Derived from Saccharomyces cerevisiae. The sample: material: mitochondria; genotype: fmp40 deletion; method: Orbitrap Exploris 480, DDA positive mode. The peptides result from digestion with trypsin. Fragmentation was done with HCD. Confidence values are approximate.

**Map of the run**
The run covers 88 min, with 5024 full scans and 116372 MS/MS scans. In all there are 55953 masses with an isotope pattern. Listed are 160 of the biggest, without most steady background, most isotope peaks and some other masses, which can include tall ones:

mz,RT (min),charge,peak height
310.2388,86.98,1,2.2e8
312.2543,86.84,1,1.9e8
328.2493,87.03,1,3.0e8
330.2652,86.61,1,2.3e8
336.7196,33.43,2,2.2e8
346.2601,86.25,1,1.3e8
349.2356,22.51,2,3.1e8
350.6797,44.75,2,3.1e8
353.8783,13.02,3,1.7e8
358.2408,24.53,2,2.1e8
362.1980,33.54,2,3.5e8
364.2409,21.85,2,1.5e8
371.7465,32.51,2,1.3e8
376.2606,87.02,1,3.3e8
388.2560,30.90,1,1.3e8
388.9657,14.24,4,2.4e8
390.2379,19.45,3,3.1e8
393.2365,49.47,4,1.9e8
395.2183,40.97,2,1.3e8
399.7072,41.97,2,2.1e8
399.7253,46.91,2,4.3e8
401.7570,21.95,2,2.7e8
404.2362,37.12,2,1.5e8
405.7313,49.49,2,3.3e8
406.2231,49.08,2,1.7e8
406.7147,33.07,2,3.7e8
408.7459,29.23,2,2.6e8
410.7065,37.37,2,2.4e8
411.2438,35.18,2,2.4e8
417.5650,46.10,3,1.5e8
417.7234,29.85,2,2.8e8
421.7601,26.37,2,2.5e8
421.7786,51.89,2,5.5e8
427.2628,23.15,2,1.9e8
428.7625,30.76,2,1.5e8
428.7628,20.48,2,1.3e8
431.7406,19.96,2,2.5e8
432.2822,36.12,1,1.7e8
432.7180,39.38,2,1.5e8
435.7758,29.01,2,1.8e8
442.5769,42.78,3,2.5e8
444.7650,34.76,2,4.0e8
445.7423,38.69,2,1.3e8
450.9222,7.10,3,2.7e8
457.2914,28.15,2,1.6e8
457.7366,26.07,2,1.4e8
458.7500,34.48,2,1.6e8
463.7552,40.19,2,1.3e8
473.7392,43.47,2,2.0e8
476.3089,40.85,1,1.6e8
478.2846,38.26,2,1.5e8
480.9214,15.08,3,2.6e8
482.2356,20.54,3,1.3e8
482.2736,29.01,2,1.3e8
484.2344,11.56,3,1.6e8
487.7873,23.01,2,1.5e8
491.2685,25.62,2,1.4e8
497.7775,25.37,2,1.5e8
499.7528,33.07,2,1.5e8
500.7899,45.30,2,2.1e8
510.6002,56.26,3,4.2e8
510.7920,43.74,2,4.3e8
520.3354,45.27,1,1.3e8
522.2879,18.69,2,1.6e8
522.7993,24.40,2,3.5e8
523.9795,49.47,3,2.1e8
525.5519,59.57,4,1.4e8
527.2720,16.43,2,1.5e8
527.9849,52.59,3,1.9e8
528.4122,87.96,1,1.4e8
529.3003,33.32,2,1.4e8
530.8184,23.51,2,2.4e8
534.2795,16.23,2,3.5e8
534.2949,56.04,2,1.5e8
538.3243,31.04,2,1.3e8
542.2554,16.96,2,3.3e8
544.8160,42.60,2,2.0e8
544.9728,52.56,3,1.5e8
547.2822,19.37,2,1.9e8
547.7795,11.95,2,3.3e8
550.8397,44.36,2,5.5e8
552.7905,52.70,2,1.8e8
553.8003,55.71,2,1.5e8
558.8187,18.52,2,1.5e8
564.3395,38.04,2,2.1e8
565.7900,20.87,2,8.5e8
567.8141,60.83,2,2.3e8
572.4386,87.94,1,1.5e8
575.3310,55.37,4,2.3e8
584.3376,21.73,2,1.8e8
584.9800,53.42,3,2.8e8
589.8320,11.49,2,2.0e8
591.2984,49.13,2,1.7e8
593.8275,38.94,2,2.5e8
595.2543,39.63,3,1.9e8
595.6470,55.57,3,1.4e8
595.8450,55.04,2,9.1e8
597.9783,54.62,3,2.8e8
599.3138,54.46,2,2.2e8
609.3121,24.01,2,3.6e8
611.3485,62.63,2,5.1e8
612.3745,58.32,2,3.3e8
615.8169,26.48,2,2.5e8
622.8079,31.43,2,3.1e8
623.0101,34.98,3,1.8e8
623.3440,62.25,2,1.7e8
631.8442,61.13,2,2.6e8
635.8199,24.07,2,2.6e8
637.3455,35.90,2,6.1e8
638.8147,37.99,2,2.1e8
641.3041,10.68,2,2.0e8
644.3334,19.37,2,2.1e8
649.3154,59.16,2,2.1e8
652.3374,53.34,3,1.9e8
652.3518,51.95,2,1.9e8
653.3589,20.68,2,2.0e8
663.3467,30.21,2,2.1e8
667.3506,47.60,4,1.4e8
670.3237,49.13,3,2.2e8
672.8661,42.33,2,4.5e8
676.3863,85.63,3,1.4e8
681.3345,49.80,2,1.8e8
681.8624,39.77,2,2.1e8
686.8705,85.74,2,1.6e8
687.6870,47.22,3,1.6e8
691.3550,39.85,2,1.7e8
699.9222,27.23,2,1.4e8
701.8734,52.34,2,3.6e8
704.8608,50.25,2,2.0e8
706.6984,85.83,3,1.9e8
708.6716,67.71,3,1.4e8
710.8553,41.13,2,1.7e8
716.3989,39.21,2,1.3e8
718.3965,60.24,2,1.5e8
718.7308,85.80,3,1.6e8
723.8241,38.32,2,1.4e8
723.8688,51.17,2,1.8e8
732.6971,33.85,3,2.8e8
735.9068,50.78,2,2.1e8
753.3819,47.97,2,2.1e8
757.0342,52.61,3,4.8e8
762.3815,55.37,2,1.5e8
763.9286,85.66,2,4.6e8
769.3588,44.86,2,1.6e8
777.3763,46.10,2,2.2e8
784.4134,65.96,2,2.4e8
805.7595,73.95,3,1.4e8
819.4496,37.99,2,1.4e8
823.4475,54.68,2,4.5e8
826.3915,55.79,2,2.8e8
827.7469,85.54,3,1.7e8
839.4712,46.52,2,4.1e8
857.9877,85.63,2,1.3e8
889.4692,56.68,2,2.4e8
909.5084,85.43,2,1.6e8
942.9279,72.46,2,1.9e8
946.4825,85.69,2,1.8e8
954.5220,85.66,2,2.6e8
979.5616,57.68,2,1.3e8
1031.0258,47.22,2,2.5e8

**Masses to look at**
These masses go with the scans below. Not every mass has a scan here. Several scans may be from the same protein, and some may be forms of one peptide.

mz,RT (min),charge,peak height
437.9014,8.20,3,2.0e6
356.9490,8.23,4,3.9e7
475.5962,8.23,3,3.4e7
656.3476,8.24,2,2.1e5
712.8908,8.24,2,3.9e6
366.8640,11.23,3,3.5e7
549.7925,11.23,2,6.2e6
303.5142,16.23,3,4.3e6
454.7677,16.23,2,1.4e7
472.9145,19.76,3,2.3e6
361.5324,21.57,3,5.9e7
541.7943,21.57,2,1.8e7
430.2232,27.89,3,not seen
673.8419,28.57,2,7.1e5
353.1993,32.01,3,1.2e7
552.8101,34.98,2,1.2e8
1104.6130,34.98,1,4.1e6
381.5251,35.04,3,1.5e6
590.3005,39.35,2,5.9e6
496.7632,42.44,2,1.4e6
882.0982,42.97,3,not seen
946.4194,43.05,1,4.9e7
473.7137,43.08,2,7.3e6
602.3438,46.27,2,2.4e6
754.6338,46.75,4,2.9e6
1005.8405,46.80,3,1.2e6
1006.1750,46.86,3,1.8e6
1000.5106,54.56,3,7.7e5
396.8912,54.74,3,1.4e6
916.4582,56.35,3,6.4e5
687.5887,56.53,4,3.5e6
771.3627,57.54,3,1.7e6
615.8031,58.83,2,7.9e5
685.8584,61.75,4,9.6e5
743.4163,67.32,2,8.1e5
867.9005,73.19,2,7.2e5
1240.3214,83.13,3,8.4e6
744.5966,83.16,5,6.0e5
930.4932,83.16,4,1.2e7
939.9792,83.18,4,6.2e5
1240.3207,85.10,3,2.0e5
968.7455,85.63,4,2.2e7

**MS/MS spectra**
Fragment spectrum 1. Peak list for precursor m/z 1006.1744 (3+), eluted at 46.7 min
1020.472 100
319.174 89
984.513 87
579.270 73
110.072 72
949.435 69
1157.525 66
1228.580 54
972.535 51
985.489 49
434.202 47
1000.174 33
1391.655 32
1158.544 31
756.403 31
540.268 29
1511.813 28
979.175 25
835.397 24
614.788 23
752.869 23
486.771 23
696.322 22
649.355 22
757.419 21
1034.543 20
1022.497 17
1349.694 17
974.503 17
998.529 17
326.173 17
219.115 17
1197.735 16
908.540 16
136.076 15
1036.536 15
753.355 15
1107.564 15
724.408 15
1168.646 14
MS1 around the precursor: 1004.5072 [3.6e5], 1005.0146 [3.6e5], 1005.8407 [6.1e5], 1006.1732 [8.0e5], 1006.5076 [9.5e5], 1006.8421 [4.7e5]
Labelled peaks: 319.174 y3 | 434.202 y4 | 835.397 y8 | 949.435 y9 | 1020.472 y10 | 1157.525 y11 | 579.270 y11++ | 1228.580 y12 | 614.788 y12++ | 1391.655 y13 | 696.322 y13++ | 752.869 y14++ | 1022.497 y19++ | 972.535 b9 | 486.771 b9++ | 1168.646 b11 | 649.355 b12++ | 1511.813 b14 | 756.403 b14++ | 998.529 b18++ | 908.540 b9-CH4SO | 984.513 p-CH4SO+++ | 1000.174 p-NH3+++ | 326.173 int PVE | 540.268 int PVEVD | 110.072 immonium H | 136.076 immonium Y
Top hit: RLGVIAM(+15.99)NTPVEVDIYAHANSTNVN(+0.98)GSR via the M+1 peak (confidence 80%); else something unlisted (confidence 20%)
Source protein: Acetyl-CoA hydrolase (ACH1, P32316), if the peptide is right

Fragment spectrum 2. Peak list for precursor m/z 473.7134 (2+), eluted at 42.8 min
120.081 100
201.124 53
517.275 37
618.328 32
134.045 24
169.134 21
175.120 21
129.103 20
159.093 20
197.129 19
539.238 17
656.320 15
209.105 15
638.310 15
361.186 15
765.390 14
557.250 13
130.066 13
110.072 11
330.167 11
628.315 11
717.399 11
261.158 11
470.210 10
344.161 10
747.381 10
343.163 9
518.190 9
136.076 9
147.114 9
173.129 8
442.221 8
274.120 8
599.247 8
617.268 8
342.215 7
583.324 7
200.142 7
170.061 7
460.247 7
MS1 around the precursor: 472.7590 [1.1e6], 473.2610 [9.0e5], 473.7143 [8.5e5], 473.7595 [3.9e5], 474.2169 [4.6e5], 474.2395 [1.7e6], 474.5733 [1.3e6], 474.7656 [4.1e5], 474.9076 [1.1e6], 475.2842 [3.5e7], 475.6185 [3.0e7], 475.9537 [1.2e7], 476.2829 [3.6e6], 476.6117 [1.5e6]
Labelled peaks: 134.045 y1 | 330.167 y3 | 617.268 b5 | 470.210 b4-H2O | 599.247 b5-H2O | 159.093 immonium W
Top hit: VDSWEPVD (confidence 90%)
Source protein: Acetyl-CoA hydrolase (ACH1, P32316)

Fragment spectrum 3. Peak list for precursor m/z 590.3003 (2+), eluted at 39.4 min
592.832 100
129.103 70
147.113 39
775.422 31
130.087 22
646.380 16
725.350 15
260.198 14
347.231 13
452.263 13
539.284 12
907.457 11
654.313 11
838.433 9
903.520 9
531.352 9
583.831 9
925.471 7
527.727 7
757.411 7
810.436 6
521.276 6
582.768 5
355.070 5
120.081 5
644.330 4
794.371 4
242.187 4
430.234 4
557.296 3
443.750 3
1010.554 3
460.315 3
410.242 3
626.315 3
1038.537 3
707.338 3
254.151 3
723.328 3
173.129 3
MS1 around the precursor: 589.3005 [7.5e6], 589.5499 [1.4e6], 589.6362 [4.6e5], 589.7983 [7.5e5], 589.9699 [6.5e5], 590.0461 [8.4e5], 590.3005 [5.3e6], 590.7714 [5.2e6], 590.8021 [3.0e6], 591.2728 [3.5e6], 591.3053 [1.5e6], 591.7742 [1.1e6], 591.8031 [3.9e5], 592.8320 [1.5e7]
Labelled peaks: 147.113 y1 | 644.330 b5 | 129.103 y1-H2O | 130.087 y1-NH3 | 430.234 y4-H2O | 626.315 b5-H2O
Top hit: KEEEKSAETK via the M+1 peak (confidence 40%); else something unlisted (confidence 60%)
Source protein: Eukaryotic peptide chain release factor GTP-binding subunit (SUP35, P05453), if the peptide is right

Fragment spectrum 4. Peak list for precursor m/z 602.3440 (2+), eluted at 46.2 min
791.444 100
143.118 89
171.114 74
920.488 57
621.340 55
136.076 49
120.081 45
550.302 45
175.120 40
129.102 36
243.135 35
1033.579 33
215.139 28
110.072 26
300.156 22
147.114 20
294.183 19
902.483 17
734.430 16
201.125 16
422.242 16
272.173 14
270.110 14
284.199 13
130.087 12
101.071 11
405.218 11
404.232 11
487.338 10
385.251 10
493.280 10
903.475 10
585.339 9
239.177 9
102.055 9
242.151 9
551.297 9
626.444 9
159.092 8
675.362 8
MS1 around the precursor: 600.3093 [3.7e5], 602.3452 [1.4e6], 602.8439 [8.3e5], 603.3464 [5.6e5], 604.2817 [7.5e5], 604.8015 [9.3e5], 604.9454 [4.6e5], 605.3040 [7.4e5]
Labelled peaks: 147.114 y1 | 294.183 y2 | 422.242 y3 | 493.280 y4 | 550.302 y5 | 621.340 y6 | 734.430 y7 | 791.444 y8 | 920.488 y9 | 1033.579 y10 | 171.114 b2 | 284.199 b3 | 129.102 y1-H2O | 130.087 y1-NH3 | 404.232 y3-H2O | 405.218 y3-NH3 | 902.483 y9-H2O | 143.118 a2 | 215.139 int IE-CO | 242.151 int GLA | 243.135 int IE | 300.156 int IEG | 101.071 immonium Q | 102.055 immonium E | 120.081 immonium F
Top hit: AVIEGLAGAQFK (confidence 99%)
Source protein: Acetyl-CoA hydrolase (ACH1, P32316)

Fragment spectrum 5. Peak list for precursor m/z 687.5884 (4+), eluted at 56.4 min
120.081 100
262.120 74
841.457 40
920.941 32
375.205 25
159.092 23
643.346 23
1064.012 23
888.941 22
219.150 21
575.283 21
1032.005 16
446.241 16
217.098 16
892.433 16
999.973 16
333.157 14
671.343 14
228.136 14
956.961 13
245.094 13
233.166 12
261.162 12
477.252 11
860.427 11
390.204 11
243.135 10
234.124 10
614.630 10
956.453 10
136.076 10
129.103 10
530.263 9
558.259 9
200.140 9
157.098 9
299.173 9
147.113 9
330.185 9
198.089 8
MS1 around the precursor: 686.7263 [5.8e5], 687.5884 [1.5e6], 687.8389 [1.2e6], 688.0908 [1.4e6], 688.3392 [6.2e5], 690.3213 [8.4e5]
Labelled peaks: 147.113 y1 | 892.433 y14++ | 920.941 y15++ | 956.453 y16++ | 999.973 y17++ | 1064.012 y19++ | 262.120 b2 | 375.205 b3 | 129.103 y1-H2O | 860.427 y14-CH4SO++ | 888.941 y15-CH4SO++ | 1032.005 y19-CH4SO++ | 245.094 b2-NH3 | 234.124 a2 | 157.098 int VG | 200.140 int NL-CO | 228.136 int NL | 233.166 int LF-CO | 261.162 int LF | 120.081 immonium F | 159.092 immonium W | 956.961 y16++ 13C
Top hit: FNLFVGASAGPEENRWAEHDM(+15.99)IIK (confidence 90%)
Source protein: Acetyl-CoA hydrolase (ACH1, P32316)

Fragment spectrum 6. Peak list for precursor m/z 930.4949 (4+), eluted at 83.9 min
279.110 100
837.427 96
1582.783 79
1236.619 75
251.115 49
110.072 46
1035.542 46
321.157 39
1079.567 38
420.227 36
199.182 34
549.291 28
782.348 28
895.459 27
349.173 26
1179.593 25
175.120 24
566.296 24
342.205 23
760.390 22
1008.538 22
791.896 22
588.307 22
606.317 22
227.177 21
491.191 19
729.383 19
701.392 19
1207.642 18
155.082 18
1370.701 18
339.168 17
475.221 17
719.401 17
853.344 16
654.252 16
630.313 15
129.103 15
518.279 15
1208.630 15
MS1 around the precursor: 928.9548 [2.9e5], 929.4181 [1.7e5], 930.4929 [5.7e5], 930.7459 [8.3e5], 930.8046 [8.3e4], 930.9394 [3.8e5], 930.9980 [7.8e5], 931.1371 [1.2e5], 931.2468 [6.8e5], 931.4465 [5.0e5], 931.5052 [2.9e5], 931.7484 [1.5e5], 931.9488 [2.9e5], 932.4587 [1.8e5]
Labelled peaks: 349.173 y3 | 549.291 y5 | 1035.542 y9 | 518.279 y9++ | 1179.593 y11 | 1236.619 y12 | 760.390 y15++ | 837.427 y17++ | 227.177 b2 | 342.205 b3 | 606.317 b5 | 719.401 b6 | 129.103 y1-H2O | 1370.701 y28-H2O++ | 588.307 b5-H2O | 701.392 b6-H2O | 199.182 a2 | 155.082 int PG | 339.168 int PGPS
Top hit: ILDYTIIEATAIKEDGSIVPGPSVGGSPEFITVSDK (confidence 90%)
Source protein: Acetyl-CoA hydrolase (ACH1, P32316)

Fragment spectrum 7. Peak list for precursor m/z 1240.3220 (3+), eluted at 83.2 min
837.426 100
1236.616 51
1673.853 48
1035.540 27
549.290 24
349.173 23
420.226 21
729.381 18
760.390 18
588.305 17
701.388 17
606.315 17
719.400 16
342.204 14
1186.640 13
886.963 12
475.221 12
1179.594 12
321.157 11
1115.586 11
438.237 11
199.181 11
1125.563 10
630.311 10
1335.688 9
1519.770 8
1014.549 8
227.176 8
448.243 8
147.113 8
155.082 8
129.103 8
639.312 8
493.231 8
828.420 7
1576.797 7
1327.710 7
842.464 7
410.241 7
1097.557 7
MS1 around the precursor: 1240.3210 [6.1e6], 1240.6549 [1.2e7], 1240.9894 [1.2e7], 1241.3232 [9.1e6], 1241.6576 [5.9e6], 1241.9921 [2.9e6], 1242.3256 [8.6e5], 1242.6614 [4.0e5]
Same neutral mass as scan 6, in a different charge state. Shared peaks include scan 6's b6, y3, y5, y9, y11, y12, y15++ and y17++.
Labelled peaks: 147.113 y1 | 349.173 y3 | 448.243 y4 | 549.290 y5 | 1035.540 y9 | 1179.594 y11 | 1236.616 y12 | 1335.688 y13 | 1519.770 y15 | 760.390 y15++ | 1576.797 y16 | 1673.853 y17 | 837.426 y17++ | 886.963 y18++ | 227.176 b2 | 342.204 b3 | 606.315 b5 | 719.400 b6 | 129.103 y1-H2O | 828.420 y17-H2O++ | 588.305 b5-H2O | 701.388 b6-H2O | 1014.549 b9-H2O | 1186.640 b11-H2O | 199.181 a2 | 155.082 int PG | 438.237 int PGPSV | 493.231 int LDYT
Top hit: ILDYTIIEATAIKEDGSIVPGPSVGGSPEFITVSDK (confidence 90%)
Source protein: Acetyl-CoA hydrolase (ACH1, P32316)

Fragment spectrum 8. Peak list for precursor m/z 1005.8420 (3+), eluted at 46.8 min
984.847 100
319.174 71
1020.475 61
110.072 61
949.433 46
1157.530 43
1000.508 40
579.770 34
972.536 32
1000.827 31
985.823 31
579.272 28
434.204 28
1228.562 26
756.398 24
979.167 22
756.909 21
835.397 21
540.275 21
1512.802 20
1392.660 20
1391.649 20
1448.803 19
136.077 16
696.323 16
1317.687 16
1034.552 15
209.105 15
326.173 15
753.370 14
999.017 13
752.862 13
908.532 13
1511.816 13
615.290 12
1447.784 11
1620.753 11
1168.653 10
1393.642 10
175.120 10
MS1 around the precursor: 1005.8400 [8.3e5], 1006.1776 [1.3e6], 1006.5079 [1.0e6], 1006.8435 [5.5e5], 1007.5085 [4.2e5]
Labelled peaks: 175.120 y1 | 319.174 y3 | 434.204 y4 | 835.397 y8 | 949.433 y9 | 1020.475 y10 | 1157.530 y11 | 579.272 y11++ | 1228.562 y12 | 1391.649 y13 | 696.323 y13++ | 752.862 y14++ | 972.536 b9 | 1168.653 b11 | 1511.816 b14 | 756.398 b14++ | 908.532 b9-CH4SO | 209.105 int AH | 326.173 int PVE | 110.072 immonium H | 136.077 immonium Y | 579.770 y11++ 13C | 753.370 y14++ 13C | 1392.660 y13 13C
Top hit: RLGVIAM(+15.99)NTPVEVDIYAHANSTNVN(+0.98)GSR (confidence 90%)
Source protein: Acetyl-CoA hydrolase (ACH1, P32316)

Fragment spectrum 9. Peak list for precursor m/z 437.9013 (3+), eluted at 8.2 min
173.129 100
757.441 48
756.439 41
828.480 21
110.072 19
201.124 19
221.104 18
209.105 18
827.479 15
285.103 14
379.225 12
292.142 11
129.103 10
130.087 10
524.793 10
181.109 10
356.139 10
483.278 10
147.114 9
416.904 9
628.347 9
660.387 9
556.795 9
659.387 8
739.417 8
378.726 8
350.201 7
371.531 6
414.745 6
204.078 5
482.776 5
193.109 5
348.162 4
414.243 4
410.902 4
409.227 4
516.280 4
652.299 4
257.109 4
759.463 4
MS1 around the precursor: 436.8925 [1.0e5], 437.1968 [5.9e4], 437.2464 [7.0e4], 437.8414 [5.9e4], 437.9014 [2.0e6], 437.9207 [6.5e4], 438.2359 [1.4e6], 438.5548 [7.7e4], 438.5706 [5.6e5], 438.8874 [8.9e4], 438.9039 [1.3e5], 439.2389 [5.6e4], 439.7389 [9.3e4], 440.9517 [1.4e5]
Labelled peaks: 147.114 y1 | 659.387 y6 | 756.439 y7 | 378.726 y7++ | 827.479 y8 | 414.243 y8++ | 482.776 y9++ | 201.124 b2 | 348.162 b3 | 129.103 y1-H2O | 130.087 y1-NH3 | 739.417 y7-NH3 | 173.129 a2 | 181.109 int HA-CO | 209.105 int HA | 257.109 int M(+15.99)H-CO | 285.103 int M(+15.99)H | 356.139 int M(+15.99)HA | 110.072 immonium H
Top hit: SIM(+15.99)HAPSARPTK (confidence 99%)
Source protein: Acetyl-CoA hydrolase (ACH1, P32316)

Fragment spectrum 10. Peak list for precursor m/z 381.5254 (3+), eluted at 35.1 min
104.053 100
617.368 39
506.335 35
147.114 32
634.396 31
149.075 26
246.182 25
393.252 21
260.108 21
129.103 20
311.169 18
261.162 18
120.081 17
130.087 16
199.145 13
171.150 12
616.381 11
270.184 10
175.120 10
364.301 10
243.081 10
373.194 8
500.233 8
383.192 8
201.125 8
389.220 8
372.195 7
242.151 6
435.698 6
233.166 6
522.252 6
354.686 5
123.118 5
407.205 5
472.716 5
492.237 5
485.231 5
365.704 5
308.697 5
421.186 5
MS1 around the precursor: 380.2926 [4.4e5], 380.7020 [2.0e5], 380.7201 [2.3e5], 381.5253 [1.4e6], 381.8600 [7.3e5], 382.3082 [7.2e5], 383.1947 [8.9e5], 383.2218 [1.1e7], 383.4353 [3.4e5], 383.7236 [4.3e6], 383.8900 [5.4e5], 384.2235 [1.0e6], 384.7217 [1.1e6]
Labelled peaks: 175.120 y1 | 407.205 y3 | 472.716 y8++ | 522.252 y9++ | 199.145 b2 | 270.184 b3 | 171.150 a2 | 104.053 immonium M
Top hit: VVAIVESTMR with a calcium ion in place of two protons (+37.947 Da) (unlocalised) (confidence 45%); else something unlisted (confidence 55%)
Source protein: Acetyl-CoA hydrolase (ACH1, P32316), if the peptide is right

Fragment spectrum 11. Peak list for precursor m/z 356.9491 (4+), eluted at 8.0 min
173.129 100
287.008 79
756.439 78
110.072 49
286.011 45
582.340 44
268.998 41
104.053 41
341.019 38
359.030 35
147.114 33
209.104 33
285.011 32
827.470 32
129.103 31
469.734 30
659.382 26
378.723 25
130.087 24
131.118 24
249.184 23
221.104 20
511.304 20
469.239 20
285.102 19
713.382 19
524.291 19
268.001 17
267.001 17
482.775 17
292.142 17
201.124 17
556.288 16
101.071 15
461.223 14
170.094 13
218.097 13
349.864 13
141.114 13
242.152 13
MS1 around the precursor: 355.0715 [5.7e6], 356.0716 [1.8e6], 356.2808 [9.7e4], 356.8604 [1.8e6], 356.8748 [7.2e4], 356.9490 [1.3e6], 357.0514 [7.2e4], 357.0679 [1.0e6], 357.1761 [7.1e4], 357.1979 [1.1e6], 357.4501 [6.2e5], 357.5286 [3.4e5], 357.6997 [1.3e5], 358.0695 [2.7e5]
Relative to scan 9, this peptide measures about 113.09 Da heavier. The two peak together, so the shorter may have broken off the longer in the ion source. Recurring here: that scan's y1, y6, y7, y7++, y8 and y9++.
Labelled peaks: 147.114 y1 | 659.382 y6 | 756.439 y7 | 378.723 y7++ | 827.470 y8 | 482.775 y9++ | 556.288 y10++ | 201.124 b2 | 129.103 y1-H2O | 130.087 y1-NH3 | 242.152 y4-H2O++ | 524.291 y10-CH4SO++ | 173.129 a2 | 209.104 int HA | 285.102 int M(+15.99)H | 104.053 immonium M | 110.072 immonium H
Top hit: LSIM(+15.99)HAPSARPTK (confidence 99%)
Source protein: Acetyl-CoA hydrolase (ACH1, P32316)

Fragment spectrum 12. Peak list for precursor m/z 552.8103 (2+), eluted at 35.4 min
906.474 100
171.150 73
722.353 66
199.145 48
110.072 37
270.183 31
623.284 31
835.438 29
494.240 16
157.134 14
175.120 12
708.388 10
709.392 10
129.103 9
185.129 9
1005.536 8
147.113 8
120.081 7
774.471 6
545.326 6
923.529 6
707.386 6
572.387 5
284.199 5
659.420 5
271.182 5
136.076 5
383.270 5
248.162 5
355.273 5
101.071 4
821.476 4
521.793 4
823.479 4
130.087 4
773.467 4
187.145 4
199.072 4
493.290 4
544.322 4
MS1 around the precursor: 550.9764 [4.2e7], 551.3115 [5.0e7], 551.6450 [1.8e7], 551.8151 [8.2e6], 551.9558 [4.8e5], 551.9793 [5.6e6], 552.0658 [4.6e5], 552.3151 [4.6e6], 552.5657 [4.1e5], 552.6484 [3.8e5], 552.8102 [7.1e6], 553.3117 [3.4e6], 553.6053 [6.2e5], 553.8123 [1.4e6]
Labelled peaks: 175.120 y1 | 494.240 y4 | 623.284 y5 | 722.353 y6 | 835.438 y7 | 906.474 y8 | 1005.536 y9 | 199.145 b2 | 270.183 b3 | 383.270 b4 | 171.150 a2 | 355.273 a4 | 157.134 int AI-CO | 185.129 int AI | 284.199 int VAI
Top hit: VVAIVESTMR (confidence 99%)
Source protein: Acetyl-CoA hydrolase (ACH1, P32316)

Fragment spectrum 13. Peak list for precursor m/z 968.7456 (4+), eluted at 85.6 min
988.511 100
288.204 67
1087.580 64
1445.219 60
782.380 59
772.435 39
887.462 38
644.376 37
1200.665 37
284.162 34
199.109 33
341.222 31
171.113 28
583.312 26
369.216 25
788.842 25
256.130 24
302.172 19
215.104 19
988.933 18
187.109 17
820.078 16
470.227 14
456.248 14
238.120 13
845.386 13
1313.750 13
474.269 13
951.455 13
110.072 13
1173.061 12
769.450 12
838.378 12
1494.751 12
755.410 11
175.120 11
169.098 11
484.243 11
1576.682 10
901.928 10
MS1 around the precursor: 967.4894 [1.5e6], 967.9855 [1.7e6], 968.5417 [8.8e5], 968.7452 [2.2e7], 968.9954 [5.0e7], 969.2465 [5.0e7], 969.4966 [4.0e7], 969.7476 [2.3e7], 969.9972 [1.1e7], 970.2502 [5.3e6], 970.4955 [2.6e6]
Labelled peaks: 175.120 y1 | 288.204 y2 | 474.269 y4 | 644.376 y6 | 772.435 y7 | 887.462 y8 | 988.511 y9 | 1087.580 y10 | 1200.665 y11 | 1313.750 y12 | 1445.219 y26++ | 1494.751 y27++ | 215.104 b2 | 470.227 b5 | 583.312 b6 | 755.410 y7-NH3 | 187.109 a2 | 284.162 a3 | 171.113 int GI | 199.109 int PT | 238.120 int PTG-H2O | 256.130 int PTG | 302.172 int IST | 369.216 int PTGI | 456.248 int PTGIS | 110.072 immonium H
Top hit: VDPTGISTIVPMASHVDQTEHDLDILVTDQGLADLR (confidence 90%)
Source protein: Acetyl-CoA hydrolase (ACH1, P32316)

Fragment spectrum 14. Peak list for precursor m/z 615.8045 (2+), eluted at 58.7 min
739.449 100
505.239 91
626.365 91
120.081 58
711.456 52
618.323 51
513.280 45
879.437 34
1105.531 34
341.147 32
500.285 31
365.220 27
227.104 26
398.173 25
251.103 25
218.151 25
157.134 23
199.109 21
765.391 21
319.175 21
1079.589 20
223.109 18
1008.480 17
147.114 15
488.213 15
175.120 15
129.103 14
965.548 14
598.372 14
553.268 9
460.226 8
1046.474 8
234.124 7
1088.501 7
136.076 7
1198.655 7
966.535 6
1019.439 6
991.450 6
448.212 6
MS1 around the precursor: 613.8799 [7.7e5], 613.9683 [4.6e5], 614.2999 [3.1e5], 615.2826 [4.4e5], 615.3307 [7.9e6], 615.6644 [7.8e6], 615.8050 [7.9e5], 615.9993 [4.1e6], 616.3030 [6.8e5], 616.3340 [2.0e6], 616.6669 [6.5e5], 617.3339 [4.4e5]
Labelled peaks: -
Top hit: no confident match

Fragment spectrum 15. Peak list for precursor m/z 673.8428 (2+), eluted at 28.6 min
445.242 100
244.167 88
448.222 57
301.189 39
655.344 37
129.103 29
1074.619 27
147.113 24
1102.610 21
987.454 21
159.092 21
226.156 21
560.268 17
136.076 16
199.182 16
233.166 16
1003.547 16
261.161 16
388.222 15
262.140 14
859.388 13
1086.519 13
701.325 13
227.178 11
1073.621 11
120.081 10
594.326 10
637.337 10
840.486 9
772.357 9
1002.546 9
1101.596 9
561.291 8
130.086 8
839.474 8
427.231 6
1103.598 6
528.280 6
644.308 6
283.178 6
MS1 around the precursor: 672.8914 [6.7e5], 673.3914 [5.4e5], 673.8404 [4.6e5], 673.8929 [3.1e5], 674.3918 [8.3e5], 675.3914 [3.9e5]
Labelled peaks: 644.308 y5 | 701.325 y6 | 772.357 y7 | 859.388 y8 | 987.454 y10 | 1086.519 y11 | 261.161 b2 | 233.166 a2 | 120.081 immonium F
Top hit: LFVGASAGPEENR (confidence 90%)
Source protein: Acetyl-CoA hydrolase (ACH1, P32316)

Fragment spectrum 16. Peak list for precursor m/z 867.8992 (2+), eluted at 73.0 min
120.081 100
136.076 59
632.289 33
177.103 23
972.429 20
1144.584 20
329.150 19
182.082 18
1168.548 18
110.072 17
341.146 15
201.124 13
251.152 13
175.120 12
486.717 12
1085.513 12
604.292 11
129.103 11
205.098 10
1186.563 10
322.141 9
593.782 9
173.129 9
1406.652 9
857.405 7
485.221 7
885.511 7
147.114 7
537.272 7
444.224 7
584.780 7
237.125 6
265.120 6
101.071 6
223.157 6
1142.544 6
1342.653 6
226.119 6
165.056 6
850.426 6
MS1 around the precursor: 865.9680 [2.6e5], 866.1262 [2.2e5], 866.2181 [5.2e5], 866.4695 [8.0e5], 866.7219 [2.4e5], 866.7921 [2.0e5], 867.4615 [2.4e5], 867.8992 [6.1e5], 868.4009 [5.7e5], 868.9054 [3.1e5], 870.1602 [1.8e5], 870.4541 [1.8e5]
Labelled peaks: 182.082 y1 | 329.150 y2 | 251.152 b2 | 485.221 b4 | 632.289 b5 | 857.405 b7 | 972.429 b8 | 486.717 b8++ | 1085.513 b9 | 1186.563 b10 | 593.782 b10++ | 1406.652 b12 | 1168.548 b10-H2O | 584.780 b10-H2O++ | 1342.653 b12-CH4SO | 223.157 a2 | 604.292 a5 | 173.129 int LS-CO | 177.103 int GF-CO | 201.124 int LS | 205.098 int GF | 226.119 int PQ | 237.125 int TY-CO | 265.120 int TY | 322.141 int TYG | 341.146 int PQD | 101.071 immonium Q | 110.072 immonium H | 120.081 immonium F | 136.076 immonium Y
Top hit: HLSM(+15.99)FPQDLTYGFY (confidence 99%)
Source protein: Acetyl-CoA hydrolase (ACH1, P32316)

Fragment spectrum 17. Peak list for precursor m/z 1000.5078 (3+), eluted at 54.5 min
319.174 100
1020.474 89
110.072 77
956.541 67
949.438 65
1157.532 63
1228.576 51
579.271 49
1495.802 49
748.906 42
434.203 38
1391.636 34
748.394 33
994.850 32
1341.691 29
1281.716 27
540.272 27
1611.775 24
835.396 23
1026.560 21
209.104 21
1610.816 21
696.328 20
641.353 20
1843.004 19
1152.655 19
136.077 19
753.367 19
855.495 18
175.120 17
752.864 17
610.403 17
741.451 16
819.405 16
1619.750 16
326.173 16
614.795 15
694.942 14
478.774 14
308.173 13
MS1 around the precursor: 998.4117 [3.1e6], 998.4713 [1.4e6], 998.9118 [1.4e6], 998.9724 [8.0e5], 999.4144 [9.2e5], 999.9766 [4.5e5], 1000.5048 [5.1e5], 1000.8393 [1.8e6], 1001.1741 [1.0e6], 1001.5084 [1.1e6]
Relative to scan 8, this peptide measures about 16.00 Da lighter. The peaks in common include that scan's y9, y10, y11, y11++, y12, y13, y13++ and y14++. Shifted by that mass, divided by the ion's charge: that scan's b9 to 956.541, b11 to 1152.655, b14 to 1495.802, b14++ to 748.394.
Labelled peaks: 175.120 y1 | 319.174 y3 | 434.203 y4 | 835.396 y8 | 949.438 y9 | 1020.474 y10 | 1157.532 y11 | 579.271 y11++ | 1228.576 y12 | 614.795 y12++ | 1391.636 y13 | 696.328 y13++ | 752.864 y14++ | 1619.750 y15 | 610.403 b6 | 741.451 b7 | 855.495 b8 | 956.541 b9 | 478.774 b9++ | 1152.655 b11 | 1281.716 b12 | 641.353 b12++ | 1495.802 b14 | 748.394 b14++ | 1843.004 b17 | 209.104 int AH | 326.173 int PVE | 540.272 int PVEVD | 110.072 immonium H | 136.077 immonium Y | 753.367 y14++ 13C
Top hit: RLGVIAMNTPVEVDIYAHANSTNVN(+0.98)GSR (confidence 98%)
Source protein: Acetyl-CoA hydrolase (ACH1, P32316)

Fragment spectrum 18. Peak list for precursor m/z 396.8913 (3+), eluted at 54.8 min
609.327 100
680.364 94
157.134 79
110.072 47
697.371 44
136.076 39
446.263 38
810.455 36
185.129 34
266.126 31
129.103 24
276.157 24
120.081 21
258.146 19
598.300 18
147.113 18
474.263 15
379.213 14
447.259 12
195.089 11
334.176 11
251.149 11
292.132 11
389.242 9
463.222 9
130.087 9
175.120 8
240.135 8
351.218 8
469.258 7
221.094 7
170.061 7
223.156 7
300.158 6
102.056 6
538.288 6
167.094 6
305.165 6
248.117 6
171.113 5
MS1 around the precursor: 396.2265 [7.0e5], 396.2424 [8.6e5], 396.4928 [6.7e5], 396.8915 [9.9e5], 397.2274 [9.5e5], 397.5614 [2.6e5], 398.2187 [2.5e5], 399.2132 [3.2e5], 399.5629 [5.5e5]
Labelled peaks: 175.120 y1 | 469.258 y3 | 598.300 y4 | 697.371 y5 | 810.455 y6 | 474.263 y7++ | 538.288 y9++ | 185.129 b2 | 379.213 b4 | 305.165 y2-NH3 | 157.134 a2 | 351.218 a4 | 266.126 int AGH | 102.056 immonium E | 110.072 immonium H | 120.081 immonium F
Top hit: IAGHLVEFFR (confidence 99%)
Source protein: Acetyl-CoA hydrolase (ACH1, P32316)

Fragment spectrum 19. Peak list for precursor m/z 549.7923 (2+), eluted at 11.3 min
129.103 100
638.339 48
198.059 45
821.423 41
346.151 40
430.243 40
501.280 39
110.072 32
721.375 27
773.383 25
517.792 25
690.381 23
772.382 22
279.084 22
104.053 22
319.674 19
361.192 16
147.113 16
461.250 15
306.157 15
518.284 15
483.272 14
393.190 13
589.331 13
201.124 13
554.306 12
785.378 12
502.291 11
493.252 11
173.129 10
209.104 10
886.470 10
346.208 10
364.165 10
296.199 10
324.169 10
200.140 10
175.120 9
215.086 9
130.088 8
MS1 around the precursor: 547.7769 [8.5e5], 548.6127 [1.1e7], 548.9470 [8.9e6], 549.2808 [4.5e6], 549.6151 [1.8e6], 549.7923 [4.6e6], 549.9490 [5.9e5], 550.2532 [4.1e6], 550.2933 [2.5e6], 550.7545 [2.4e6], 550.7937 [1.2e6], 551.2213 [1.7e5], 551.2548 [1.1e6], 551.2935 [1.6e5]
Against scan 11, this peptide measures about 326.20 Da lighter. The peaks in common include scan 11's b2. Moved by the same mass, divided by the ion's charge: scan 11's y7 to 430.243 (y4 here), y8 to 501.280 (y5 here), y9++ to 319.674 (y6++ here), y10++ to 393.190 (y7++ here).
Labelled peaks: 175.120 y1 | 430.243 y4 | 501.280 y5 | 638.339 y6 | 319.674 y6++ | 785.378 y7 | 393.190 y7++ | 493.252 y9++ | 201.124 b2 | 461.250 b4 | 483.272 y5-H2O | 721.375 y7-CH4SO | 361.192 y7-CH4SO++ | 296.199 b3-H2O | 173.129 a2 | 517.792 p-CH4SO++ | 306.157 int HAP | 104.053 immonium M | 110.072 immonium H
Top hit: LSIM(+15.99)HAPSAR (confidence 99%)
Source protein: Acetyl-CoA hydrolase (ACH1, P32316)

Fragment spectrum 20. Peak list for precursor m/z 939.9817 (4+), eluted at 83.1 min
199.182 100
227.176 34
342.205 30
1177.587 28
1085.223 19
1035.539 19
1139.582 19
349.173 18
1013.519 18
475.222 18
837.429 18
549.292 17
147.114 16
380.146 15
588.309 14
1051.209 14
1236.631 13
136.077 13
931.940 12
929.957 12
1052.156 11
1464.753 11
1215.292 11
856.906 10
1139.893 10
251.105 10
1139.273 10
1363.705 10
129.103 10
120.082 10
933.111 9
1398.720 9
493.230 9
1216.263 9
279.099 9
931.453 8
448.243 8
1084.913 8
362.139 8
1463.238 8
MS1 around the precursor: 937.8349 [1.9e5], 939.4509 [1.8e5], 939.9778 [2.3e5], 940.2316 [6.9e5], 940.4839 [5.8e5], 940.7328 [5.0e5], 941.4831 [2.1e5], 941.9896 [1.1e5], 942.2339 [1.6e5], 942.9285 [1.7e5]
Labelled peaks: 147.114 y1 | 349.173 y3 | 448.243 y4 | 549.292 y5 | 1035.539 y9 | 1236.631 y12 | 837.429 y17++ | 1398.720 y28++ | 1463.238 y29++ | 1013.519 y30+++ | 1051.209 y31+++ | 1177.587 y34+++ | 1215.292 y35+++ | 227.176 b2 | 342.205 b3 | 129.103 y1-H2O | 588.309 b5-H2O | 199.182 a2 | 251.105 int DY-CO | 279.099 int DY | 362.139 int DYT-H2O | 380.146 int DYT | 493.230 int LDYT | 120.082 immonium F | 136.077 immonium Y
Top hit: ILDYTIIEATAIKEDGSIVPGPSVGGSPEFITVSDK + a potassium ion in place of a proton (+37.956 Da) (site open) (confidence 40%); else something unlisted (confidence 60%)
Source protein: Acetyl-CoA hydrolase (ACH1, P32316), if the peptide is right

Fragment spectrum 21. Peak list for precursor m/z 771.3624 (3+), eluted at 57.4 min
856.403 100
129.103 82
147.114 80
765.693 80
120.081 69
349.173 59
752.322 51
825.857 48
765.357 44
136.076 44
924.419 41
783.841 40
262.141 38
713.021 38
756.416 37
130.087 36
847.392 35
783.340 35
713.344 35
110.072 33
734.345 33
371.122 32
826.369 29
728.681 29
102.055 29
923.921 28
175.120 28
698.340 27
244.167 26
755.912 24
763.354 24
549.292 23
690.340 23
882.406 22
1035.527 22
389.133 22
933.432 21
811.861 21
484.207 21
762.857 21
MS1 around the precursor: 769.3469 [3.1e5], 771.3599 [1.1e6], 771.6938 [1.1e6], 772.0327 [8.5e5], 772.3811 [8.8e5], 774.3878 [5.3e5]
Labelled peaks: 147.114 y1 | 262.141 y2 | 349.173 y3 | 549.292 y5 | 856.403 y17++ | 389.133 b4 | 698.340 b7 | 129.103 y1-H2O | 130.087 y1-NH3 | 847.392 y17-H2O++ | 371.122 b4-H2O | 484.207 b5-H2O | 102.055 a1 | 765.357 p-H2O+++ | 765.693 p-NH3+++ | 120.081 immonium F
Top hit: EDGSIVPGPSVGGSPEFITVSDK, carrying a calcium ion in place of two protons (+37.947 Da) at an undetermined site (confidence 40%); else something unlisted (confidence 60%)
Source protein: Acetyl-CoA hydrolase (ACH1, P32316), if the peptide is right

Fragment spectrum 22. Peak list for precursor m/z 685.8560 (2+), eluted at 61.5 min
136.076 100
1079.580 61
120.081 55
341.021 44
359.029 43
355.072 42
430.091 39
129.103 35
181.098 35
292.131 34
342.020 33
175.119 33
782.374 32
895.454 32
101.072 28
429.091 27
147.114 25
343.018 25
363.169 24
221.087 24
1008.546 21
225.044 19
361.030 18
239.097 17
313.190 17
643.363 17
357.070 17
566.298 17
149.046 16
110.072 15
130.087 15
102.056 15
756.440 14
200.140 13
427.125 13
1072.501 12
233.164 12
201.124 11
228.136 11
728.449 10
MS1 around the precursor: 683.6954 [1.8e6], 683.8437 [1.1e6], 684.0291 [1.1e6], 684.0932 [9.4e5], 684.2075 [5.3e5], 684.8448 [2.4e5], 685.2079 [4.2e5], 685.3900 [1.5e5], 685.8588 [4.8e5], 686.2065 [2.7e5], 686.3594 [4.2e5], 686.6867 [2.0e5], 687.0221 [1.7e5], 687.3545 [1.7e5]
Labelled peaks: 175.119 y1 | 566.298 y4 | 782.374 y6 | 895.454 y7 | 1008.546 y8 | 1079.580 y9 | 292.131 b2 | 363.169 b3 | 313.190 int QAL | 101.072 immonium Q | 136.076 immonium Y
Top hit: YQALLTDYLDR (confidence 99%)
Source protein: Acetyl-CoA hydrolase (ACH1, P32316)

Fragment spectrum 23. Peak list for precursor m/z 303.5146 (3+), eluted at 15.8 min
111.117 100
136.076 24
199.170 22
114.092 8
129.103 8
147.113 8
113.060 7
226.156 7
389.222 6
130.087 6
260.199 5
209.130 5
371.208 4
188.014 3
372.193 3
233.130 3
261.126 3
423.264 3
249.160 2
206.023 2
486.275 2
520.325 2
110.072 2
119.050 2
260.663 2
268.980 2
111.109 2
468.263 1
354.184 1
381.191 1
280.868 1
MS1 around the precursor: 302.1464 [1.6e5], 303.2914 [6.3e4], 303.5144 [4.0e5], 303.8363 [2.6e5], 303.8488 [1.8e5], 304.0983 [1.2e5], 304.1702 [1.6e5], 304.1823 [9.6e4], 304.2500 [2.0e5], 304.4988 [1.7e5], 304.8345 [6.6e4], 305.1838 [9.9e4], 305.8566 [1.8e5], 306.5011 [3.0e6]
Labelled peaks: 147.113 y1 | 260.199 y2 | 423.264 y3 | 260.663 y4++ | 226.156 b2 | 389.222 b3 | 486.275 b4 | 129.103 y1-H2O | 130.087 y1-NH3 | 209.130 b2-NH3 | 371.208 b3-H2O | 372.193 b3-NH3 | 468.263 b4-H2O | 136.076 immonium Y
Top hit: KPYPYLK (confidence 99%)
Source protein: Acetyl-CoA hydrolase (ACH1, P32316)

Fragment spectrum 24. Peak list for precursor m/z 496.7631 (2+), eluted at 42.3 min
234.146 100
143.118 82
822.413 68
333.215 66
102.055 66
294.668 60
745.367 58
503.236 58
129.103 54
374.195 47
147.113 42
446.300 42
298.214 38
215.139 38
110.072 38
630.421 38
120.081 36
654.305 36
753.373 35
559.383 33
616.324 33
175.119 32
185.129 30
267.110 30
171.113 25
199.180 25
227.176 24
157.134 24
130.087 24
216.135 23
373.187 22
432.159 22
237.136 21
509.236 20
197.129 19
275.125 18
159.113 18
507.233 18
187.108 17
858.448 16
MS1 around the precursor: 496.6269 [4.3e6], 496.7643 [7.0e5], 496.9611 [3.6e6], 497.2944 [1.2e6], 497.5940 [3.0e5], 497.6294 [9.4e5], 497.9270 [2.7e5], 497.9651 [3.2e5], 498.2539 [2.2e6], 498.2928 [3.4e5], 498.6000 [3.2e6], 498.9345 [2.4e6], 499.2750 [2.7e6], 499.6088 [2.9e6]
Labelled peaks: 175.119 y1 | 822.413 y8 | 171.113 b2 | 374.195 y7-H2O++ | 143.118 a2 | 120.081 immonium F
Top hit: GLGGSADFLR (confidence 25%); else something unlisted (confidence 75%)
Source protein: Acetyl-CoA hydrolase (ACH1, P32316), if the peptide is right

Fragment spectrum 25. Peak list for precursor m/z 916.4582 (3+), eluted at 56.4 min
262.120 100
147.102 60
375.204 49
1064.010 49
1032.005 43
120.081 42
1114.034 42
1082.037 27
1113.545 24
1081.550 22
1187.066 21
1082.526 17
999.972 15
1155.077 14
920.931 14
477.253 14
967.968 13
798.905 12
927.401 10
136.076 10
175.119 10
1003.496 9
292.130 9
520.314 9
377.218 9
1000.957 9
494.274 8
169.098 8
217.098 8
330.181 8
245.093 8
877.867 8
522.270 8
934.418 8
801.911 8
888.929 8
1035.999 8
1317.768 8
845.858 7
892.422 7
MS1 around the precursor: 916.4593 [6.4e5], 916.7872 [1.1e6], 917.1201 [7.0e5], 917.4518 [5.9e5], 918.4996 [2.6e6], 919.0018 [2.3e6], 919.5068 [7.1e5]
The same neutral mass as scan 5, in a different charge state and at about the same time. Recurring here: that scan's b2, b3, y14++, y15++, y17++ and y19++.
Labelled peaks: 520.314 y4 | 892.422 y14++ | 920.931 y15++ | 999.972 y17++ | 1064.010 y19++ | 1113.545 y20++ | 1187.066 y21++ | 262.120 b2 | 375.204 b3 | 522.270 b4 | 967.968 y17-CH4SO++ | 1032.005 y19-CH4SO++ | 1155.077 y21-CH4SO++ | 245.093 b2-NH3 | 494.274 a4 | 120.081 immonium F
Top hit: FNLFVGASAGPEENRWAEHDM(+15.99)IIK (confidence 90%)
Source protein: Acetyl-CoA hydrolase (ACH1, P32316)

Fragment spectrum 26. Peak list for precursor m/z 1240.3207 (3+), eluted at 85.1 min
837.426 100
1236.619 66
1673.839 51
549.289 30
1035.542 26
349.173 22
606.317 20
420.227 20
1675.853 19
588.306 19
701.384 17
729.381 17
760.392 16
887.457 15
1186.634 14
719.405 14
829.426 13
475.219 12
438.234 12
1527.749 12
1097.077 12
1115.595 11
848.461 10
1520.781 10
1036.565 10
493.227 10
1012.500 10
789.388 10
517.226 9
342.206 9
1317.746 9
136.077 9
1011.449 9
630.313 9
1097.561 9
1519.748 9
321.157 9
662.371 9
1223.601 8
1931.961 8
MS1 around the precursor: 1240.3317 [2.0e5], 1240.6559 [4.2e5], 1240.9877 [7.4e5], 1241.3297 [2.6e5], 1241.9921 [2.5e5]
Same precursor as scan 7, but 2 min later. Shared peaks include that scan's y3, y5, y9, y12, y15, y15++, y17 and y17++.
Labelled peaks: 349.173 y3 | 549.289 y5 | 662.371 y6 | 1035.542 y9 | 1236.619 y12 | 1519.748 y15 | 760.392 y15++ | 1673.839 y17 | 837.426 y17++ | 342.206 b3 | 606.317 b5 | 719.405 b6 | 1317.746 b12 | 588.306 b5-H2O | 701.384 b6-H2O | 1115.595 b10-H2O | 1186.634 b11-H2O | 1520.781 b30-NH3++ | 438.234 int PGPSV | 136.077 immonium Y
Top hit: ILDYTIIEATAIKEDGSIVPGPSVGGSPEFITVSDK (confidence 90%)
Source protein: Acetyl-CoA hydrolase (ACH1, P32316)

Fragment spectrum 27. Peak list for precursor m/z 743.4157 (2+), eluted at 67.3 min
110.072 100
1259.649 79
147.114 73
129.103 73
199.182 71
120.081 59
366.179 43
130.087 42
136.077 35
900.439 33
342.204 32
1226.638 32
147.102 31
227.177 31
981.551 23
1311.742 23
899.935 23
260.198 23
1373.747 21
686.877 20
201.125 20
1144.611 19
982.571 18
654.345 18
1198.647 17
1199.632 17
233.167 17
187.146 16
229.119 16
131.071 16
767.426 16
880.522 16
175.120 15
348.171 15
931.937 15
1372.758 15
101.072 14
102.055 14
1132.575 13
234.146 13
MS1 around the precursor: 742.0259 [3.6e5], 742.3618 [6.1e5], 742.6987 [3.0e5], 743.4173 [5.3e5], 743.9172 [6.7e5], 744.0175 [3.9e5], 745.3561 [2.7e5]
Relative to scan 7, the neutral mass is about 2233.13 Da lighter. Shared peaks include that scan's b2, b3 and y1.
Labelled peaks: 147.114 y1 | 260.198 y2 | 654.345 y6 | 767.426 y7 | 880.522 y8 | 981.551 y9 | 1144.611 y10 | 1259.649 y11 | 1372.758 y12 | 686.877 y12++ | 227.177 b2 | 342.204 b3 | 1226.638 b11 | 129.103 y1-H2O | 130.087 y1-NH3 | 199.182 a2 | 1198.647 a11 | 201.125 int LD-CO | 229.119 int LD | 136.077 immonium Y
Top hit: ILDYTIIEATAIK and a sodium ion in place of a proton (+21.982 Da), position not fixed by the fragments (confidence 90%)
Source protein: Acetyl-CoA hydrolase (ACH1, P32316)

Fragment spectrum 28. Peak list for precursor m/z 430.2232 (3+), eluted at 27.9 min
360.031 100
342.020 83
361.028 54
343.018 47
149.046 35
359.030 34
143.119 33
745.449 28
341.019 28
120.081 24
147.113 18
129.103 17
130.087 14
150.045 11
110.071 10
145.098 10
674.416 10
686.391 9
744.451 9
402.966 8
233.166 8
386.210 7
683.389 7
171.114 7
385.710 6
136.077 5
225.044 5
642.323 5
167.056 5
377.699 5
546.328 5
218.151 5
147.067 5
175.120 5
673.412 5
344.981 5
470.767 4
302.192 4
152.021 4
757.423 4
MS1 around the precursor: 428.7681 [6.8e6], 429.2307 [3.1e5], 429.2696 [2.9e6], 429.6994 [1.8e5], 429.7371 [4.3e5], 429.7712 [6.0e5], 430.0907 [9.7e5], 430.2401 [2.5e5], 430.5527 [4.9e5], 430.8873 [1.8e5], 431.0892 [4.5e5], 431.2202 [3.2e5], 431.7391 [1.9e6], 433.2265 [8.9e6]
Labelled peaks: 147.113 y1 | 218.151 y2 | 642.323 y6 | 129.103 y1-H2O | 130.087 y1-NH3 | 233.166 a2 | 110.071 immonium H | 120.081 immonium F
Top hit: FITDGLAHESAK (confidence 65%); else something unlisted (confidence 35%)
Source protein: Suppressor of yeast profilin deletion (SYP1, P25623), if the peptide is right

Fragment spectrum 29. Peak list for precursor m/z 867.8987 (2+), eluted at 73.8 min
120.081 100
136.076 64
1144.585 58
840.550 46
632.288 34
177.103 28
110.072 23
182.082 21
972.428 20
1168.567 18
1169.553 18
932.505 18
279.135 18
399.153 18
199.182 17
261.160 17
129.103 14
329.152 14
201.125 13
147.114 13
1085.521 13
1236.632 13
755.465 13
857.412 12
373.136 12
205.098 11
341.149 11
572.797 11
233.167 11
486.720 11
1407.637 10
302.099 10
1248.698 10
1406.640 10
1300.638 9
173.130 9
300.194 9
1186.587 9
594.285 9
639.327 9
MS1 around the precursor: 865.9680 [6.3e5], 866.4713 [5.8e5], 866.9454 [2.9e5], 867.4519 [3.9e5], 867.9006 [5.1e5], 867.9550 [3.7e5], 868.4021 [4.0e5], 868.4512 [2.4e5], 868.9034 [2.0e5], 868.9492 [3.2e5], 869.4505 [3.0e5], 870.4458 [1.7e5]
Same precursor as scan 16. The peaks in common include scan 16's b5, b7, b8, b8++, b9, b12, y1 and y2.
Labelled peaks: 182.082 y1 | 329.152 y2 | 632.288 b5 | 857.412 b7 | 972.428 b8 | 486.720 b8++ | 1085.521 b9 | 1406.640 b12 | 1168.567 b10-H2O | 1169.553 b10-NH3 | 173.130 int LS-CO | 177.103 int GF-CO | 201.125 int LS | 205.098 int GF | 341.149 int PQD | 110.072 immonium H | 120.081 immonium F | 136.076 immonium Y | 1407.637 b12 13C
Top hit: HLSM(+15.99)FPQDLTYGFY (confidence 85%); else something unlisted (confidence 15%)
Source protein: Acetyl-CoA hydrolase (ACH1, P32316)

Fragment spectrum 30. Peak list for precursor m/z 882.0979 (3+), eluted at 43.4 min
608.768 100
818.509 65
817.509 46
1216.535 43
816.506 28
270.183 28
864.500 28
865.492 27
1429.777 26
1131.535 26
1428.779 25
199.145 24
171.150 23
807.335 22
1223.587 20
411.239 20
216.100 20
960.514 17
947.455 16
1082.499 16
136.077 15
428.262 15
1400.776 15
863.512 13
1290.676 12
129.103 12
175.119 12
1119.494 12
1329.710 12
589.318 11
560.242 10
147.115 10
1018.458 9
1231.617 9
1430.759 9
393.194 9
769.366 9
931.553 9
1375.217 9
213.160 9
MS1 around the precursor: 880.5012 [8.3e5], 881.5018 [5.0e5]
Relative to scan 12, the neutral mass is about 1539.67 Da heavier. The peaks in common include that scan's b2, b3 and y1.
Labelled peaks: 175.119 y1 | 393.194 y3 | 807.335 y7 | 1119.494 y10 | 560.242 y10++ | 1216.535 y11 | 608.768 y11++ | 1131.535 y20++ | 1223.587 y22++ | 199.145 b2 | 270.183 b3 | 1329.710 b12 | 1428.779 b13 | 171.150 a2 | 1429.777 b13 13C
Top hit: VVAIVESTMRDQVPPNTPSDDMSR (confidence 90%)
Source protein: Acetyl-CoA hydrolase (ACH1, P32316)

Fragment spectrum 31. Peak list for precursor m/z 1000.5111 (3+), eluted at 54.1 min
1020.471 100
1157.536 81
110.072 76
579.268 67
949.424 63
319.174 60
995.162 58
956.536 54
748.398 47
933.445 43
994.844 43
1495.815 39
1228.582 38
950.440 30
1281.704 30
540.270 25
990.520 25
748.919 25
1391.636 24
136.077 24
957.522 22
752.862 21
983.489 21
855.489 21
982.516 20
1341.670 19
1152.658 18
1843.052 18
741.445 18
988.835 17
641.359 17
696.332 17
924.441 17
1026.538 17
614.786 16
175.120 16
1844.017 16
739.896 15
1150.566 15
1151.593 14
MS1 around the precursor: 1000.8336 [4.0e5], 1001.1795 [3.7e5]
The same precursor as scan 17 and at about the same time. Recurring here: that scan's y10, y11, y11++, y12, y12++, y13, y13++ and y14++.
Labelled peaks: 175.120 y1 | 319.174 y3 | 949.424 y9 | 1020.471 y10 | 1157.536 y11 | 579.268 y11++ | 1228.582 y12 | 614.786 y12++ | 1391.636 y13 | 696.332 y13++ | 752.862 y14++ | 924.441 y17++ | 741.445 b7 | 855.489 b8 | 956.536 b9 | 1152.658 b11 | 1281.704 b12 | 641.359 b12++ | 1495.815 b14 | 748.398 b14++ | 990.520 b18++ | 739.896 b14-NH3++ | 994.844 p-NH3+++ | 540.270 int PVEVD | 110.072 immonium H | 136.077 immonium Y
Top hit: RLGVIAMNTPVEVDIYAHANSTNVN(+0.98)GSR (confidence 85%); else something unlisted (confidence 15%)
Source protein: Acetyl-CoA hydrolase (ACH1, P32316)

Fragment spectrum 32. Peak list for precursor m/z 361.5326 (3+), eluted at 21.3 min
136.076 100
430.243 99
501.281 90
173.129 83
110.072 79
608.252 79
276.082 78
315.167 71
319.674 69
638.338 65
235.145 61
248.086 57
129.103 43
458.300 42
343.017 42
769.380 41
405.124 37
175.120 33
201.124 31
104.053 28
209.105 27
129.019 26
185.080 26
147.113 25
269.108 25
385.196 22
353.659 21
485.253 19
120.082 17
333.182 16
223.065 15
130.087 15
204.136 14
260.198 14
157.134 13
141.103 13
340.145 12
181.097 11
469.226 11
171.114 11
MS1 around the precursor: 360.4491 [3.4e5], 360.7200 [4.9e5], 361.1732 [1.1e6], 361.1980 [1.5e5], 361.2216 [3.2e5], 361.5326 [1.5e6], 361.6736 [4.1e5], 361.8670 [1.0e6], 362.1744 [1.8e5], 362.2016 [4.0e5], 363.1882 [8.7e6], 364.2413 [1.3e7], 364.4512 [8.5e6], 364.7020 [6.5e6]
Against scan 19, this peptide measures about 15.99 Da lighter. Shared peaks include that scan's b2, y1, y4, y5, y6 and y6++. Moved by the same mass, divided by the ion's charge: that scan's y7 to 769.380, y7++ to 385.196, y9++ to 485.253.
Labelled peaks: 175.120 y1 | 430.243 y4 | 501.281 y5 | 638.338 y6 | 319.674 y6++ | 769.380 y7 | 385.196 y7++ | 485.253 y9++ | 201.124 b2 | 173.129 a2 | 209.105 int HA | 269.108 int MH | 340.145 int MHA | 469.226 int SIMH | 104.053 immonium M | 110.072 immonium H
Top hit: LSIMHAPSAR (confidence 99%)
Source protein: Acetyl-CoA hydrolase (ACH1, P32316)

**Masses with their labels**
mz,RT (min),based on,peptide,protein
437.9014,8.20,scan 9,SIM(+15.99)HAPSARPTK,ACH1
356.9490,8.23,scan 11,LSIM(+15.99)HAPSARPTK,ACH1
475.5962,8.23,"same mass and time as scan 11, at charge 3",LSIM(+15.99)HAPSARPTK,ACH1
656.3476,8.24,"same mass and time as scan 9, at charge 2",SIM(+15.99)HAPSARPTK,ACH1
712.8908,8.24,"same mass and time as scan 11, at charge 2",LSIM(+15.99)HAPSARPTK,ACH1
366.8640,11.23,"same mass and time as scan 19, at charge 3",LSIM(+15.99)HAPSAR,ACH1
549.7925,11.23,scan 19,LSIM(+15.99)HAPSAR,ACH1
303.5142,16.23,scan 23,KPYPYLK,ACH1
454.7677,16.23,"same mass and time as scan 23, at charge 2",KPYPYLK,ACH1
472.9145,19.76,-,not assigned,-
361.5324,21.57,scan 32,LSIMHAPSAR,ACH1
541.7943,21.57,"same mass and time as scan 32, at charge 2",LSIMHAPSAR,ACH1
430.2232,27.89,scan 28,FITDGLAHESAK (uncertain),"SYP1, if the peptide is right"
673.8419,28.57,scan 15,LFVGASAGPEENR,ACH1
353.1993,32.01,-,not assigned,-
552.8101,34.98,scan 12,VVAIVESTMR,ACH1
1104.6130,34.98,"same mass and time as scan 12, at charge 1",VVAIVESTMR,ACH1
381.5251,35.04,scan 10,VVAIVESTMR with a calcium ion in place of two protons (+37.947 Da); the site is not settled (only a guess),"ACH1, if the peptide is right"
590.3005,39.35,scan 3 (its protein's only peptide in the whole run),KEEEKSAETK via the M+1 peak (only a guess),"SUP35, if the peptide is right (rests on one peptide)"
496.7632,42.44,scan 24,GLGGSADFLR (only a guess),"ACH1, if the peptide is right"
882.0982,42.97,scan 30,VVAIVESTMRDQVPPNTPSDDMSR,ACH1
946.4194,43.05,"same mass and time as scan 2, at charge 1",VDSWEPVD,ACH1
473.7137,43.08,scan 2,VDSWEPVD,ACH1
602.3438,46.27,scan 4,AVIEGLAGAQFK,ACH1
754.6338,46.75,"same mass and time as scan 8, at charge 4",RLGVIAM(+15.99)NTPVEVDIYAHANSTNVN(+0.98)GSR,ACH1
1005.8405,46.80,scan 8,RLGVIAM(+15.99)NTPVEVDIYAHANSTNVN(+0.98)GSR,ACH1
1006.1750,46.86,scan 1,RLGVIAM(+15.99)NTPVEVDIYAHANSTNVN(+0.98)GSR via the M+1 peak (uncertain),"ACH1, if the peptide is right"
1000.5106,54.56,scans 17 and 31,RLGVIAMNTPVEVDIYAHANSTNVN(+0.98)GSR,ACH1
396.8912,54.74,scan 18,IAGHLVEFFR,ACH1
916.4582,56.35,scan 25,FNLFVGASAGPEENRWAEHDM(+15.99)IIK,ACH1
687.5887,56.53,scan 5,FNLFVGASAGPEENRWAEHDM(+15.99)IIK,ACH1
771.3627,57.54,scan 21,"EDGSIVPGPSVGGSPEFITVSDK, carrying a calcium ion in place of two protons (+37.947 Da) at an undetermined site (only a guess)","ACH1, if the peptide is right"
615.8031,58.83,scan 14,not assigned,-
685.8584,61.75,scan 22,YQALLTDYLDR,ACH1
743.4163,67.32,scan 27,"ILDYTIIEATAIK and a sodium ion in place of a proton (+21.982 Da), position not fixed by the fragments",ACH1
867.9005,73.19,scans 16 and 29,HLSM(+15.99)FPQDLTYGFY,ACH1
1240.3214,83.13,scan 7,ILDYTIIEATAIKEDGSIVPGPSVGGSPEFITVSDK,ACH1
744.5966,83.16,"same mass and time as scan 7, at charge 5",ILDYTIIEATAIKEDGSIVPGPSVGGSPEFITVSDK,ACH1
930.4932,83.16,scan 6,ILDYTIIEATAIKEDGSIVPGPSVGGSPEFITVSDK,ACH1
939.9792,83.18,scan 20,"ILDYTIIEATAIKEDGSIVPGPSVGGSPEFITVSDK and a potassium ion in place of a proton (+37.956 Da), position not fixed by the fragments (only a guess)","ACH1, if the peptide is right"
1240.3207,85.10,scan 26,ILDYTIIEATAIKEDGSIVPGPSVGGSPEFITVSDK,ACH1
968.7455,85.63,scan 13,VDPTGISTIVPMASHVDQTEHDLDILVTDQGLADLR,ACH1

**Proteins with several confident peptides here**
- Scans 2, 4, 5, 6, 7, 8, 9, 11, 12, 13, 15, 16, 17, 18, 19, 22, 23, 25, 26, 27, 29, 30, 31 and 32: 17 peptides of Acetyl-CoA hydrolase (ACH1, P32316). These scans cover residues 69-92, 117-130, 139-174, 202-208, 225-248, 250-259, 284-295, 362-389, 406-454, 474-484 and 519-526 of its 526 residues. Scans 1, 10, 20, 21 and 24 may belong here too.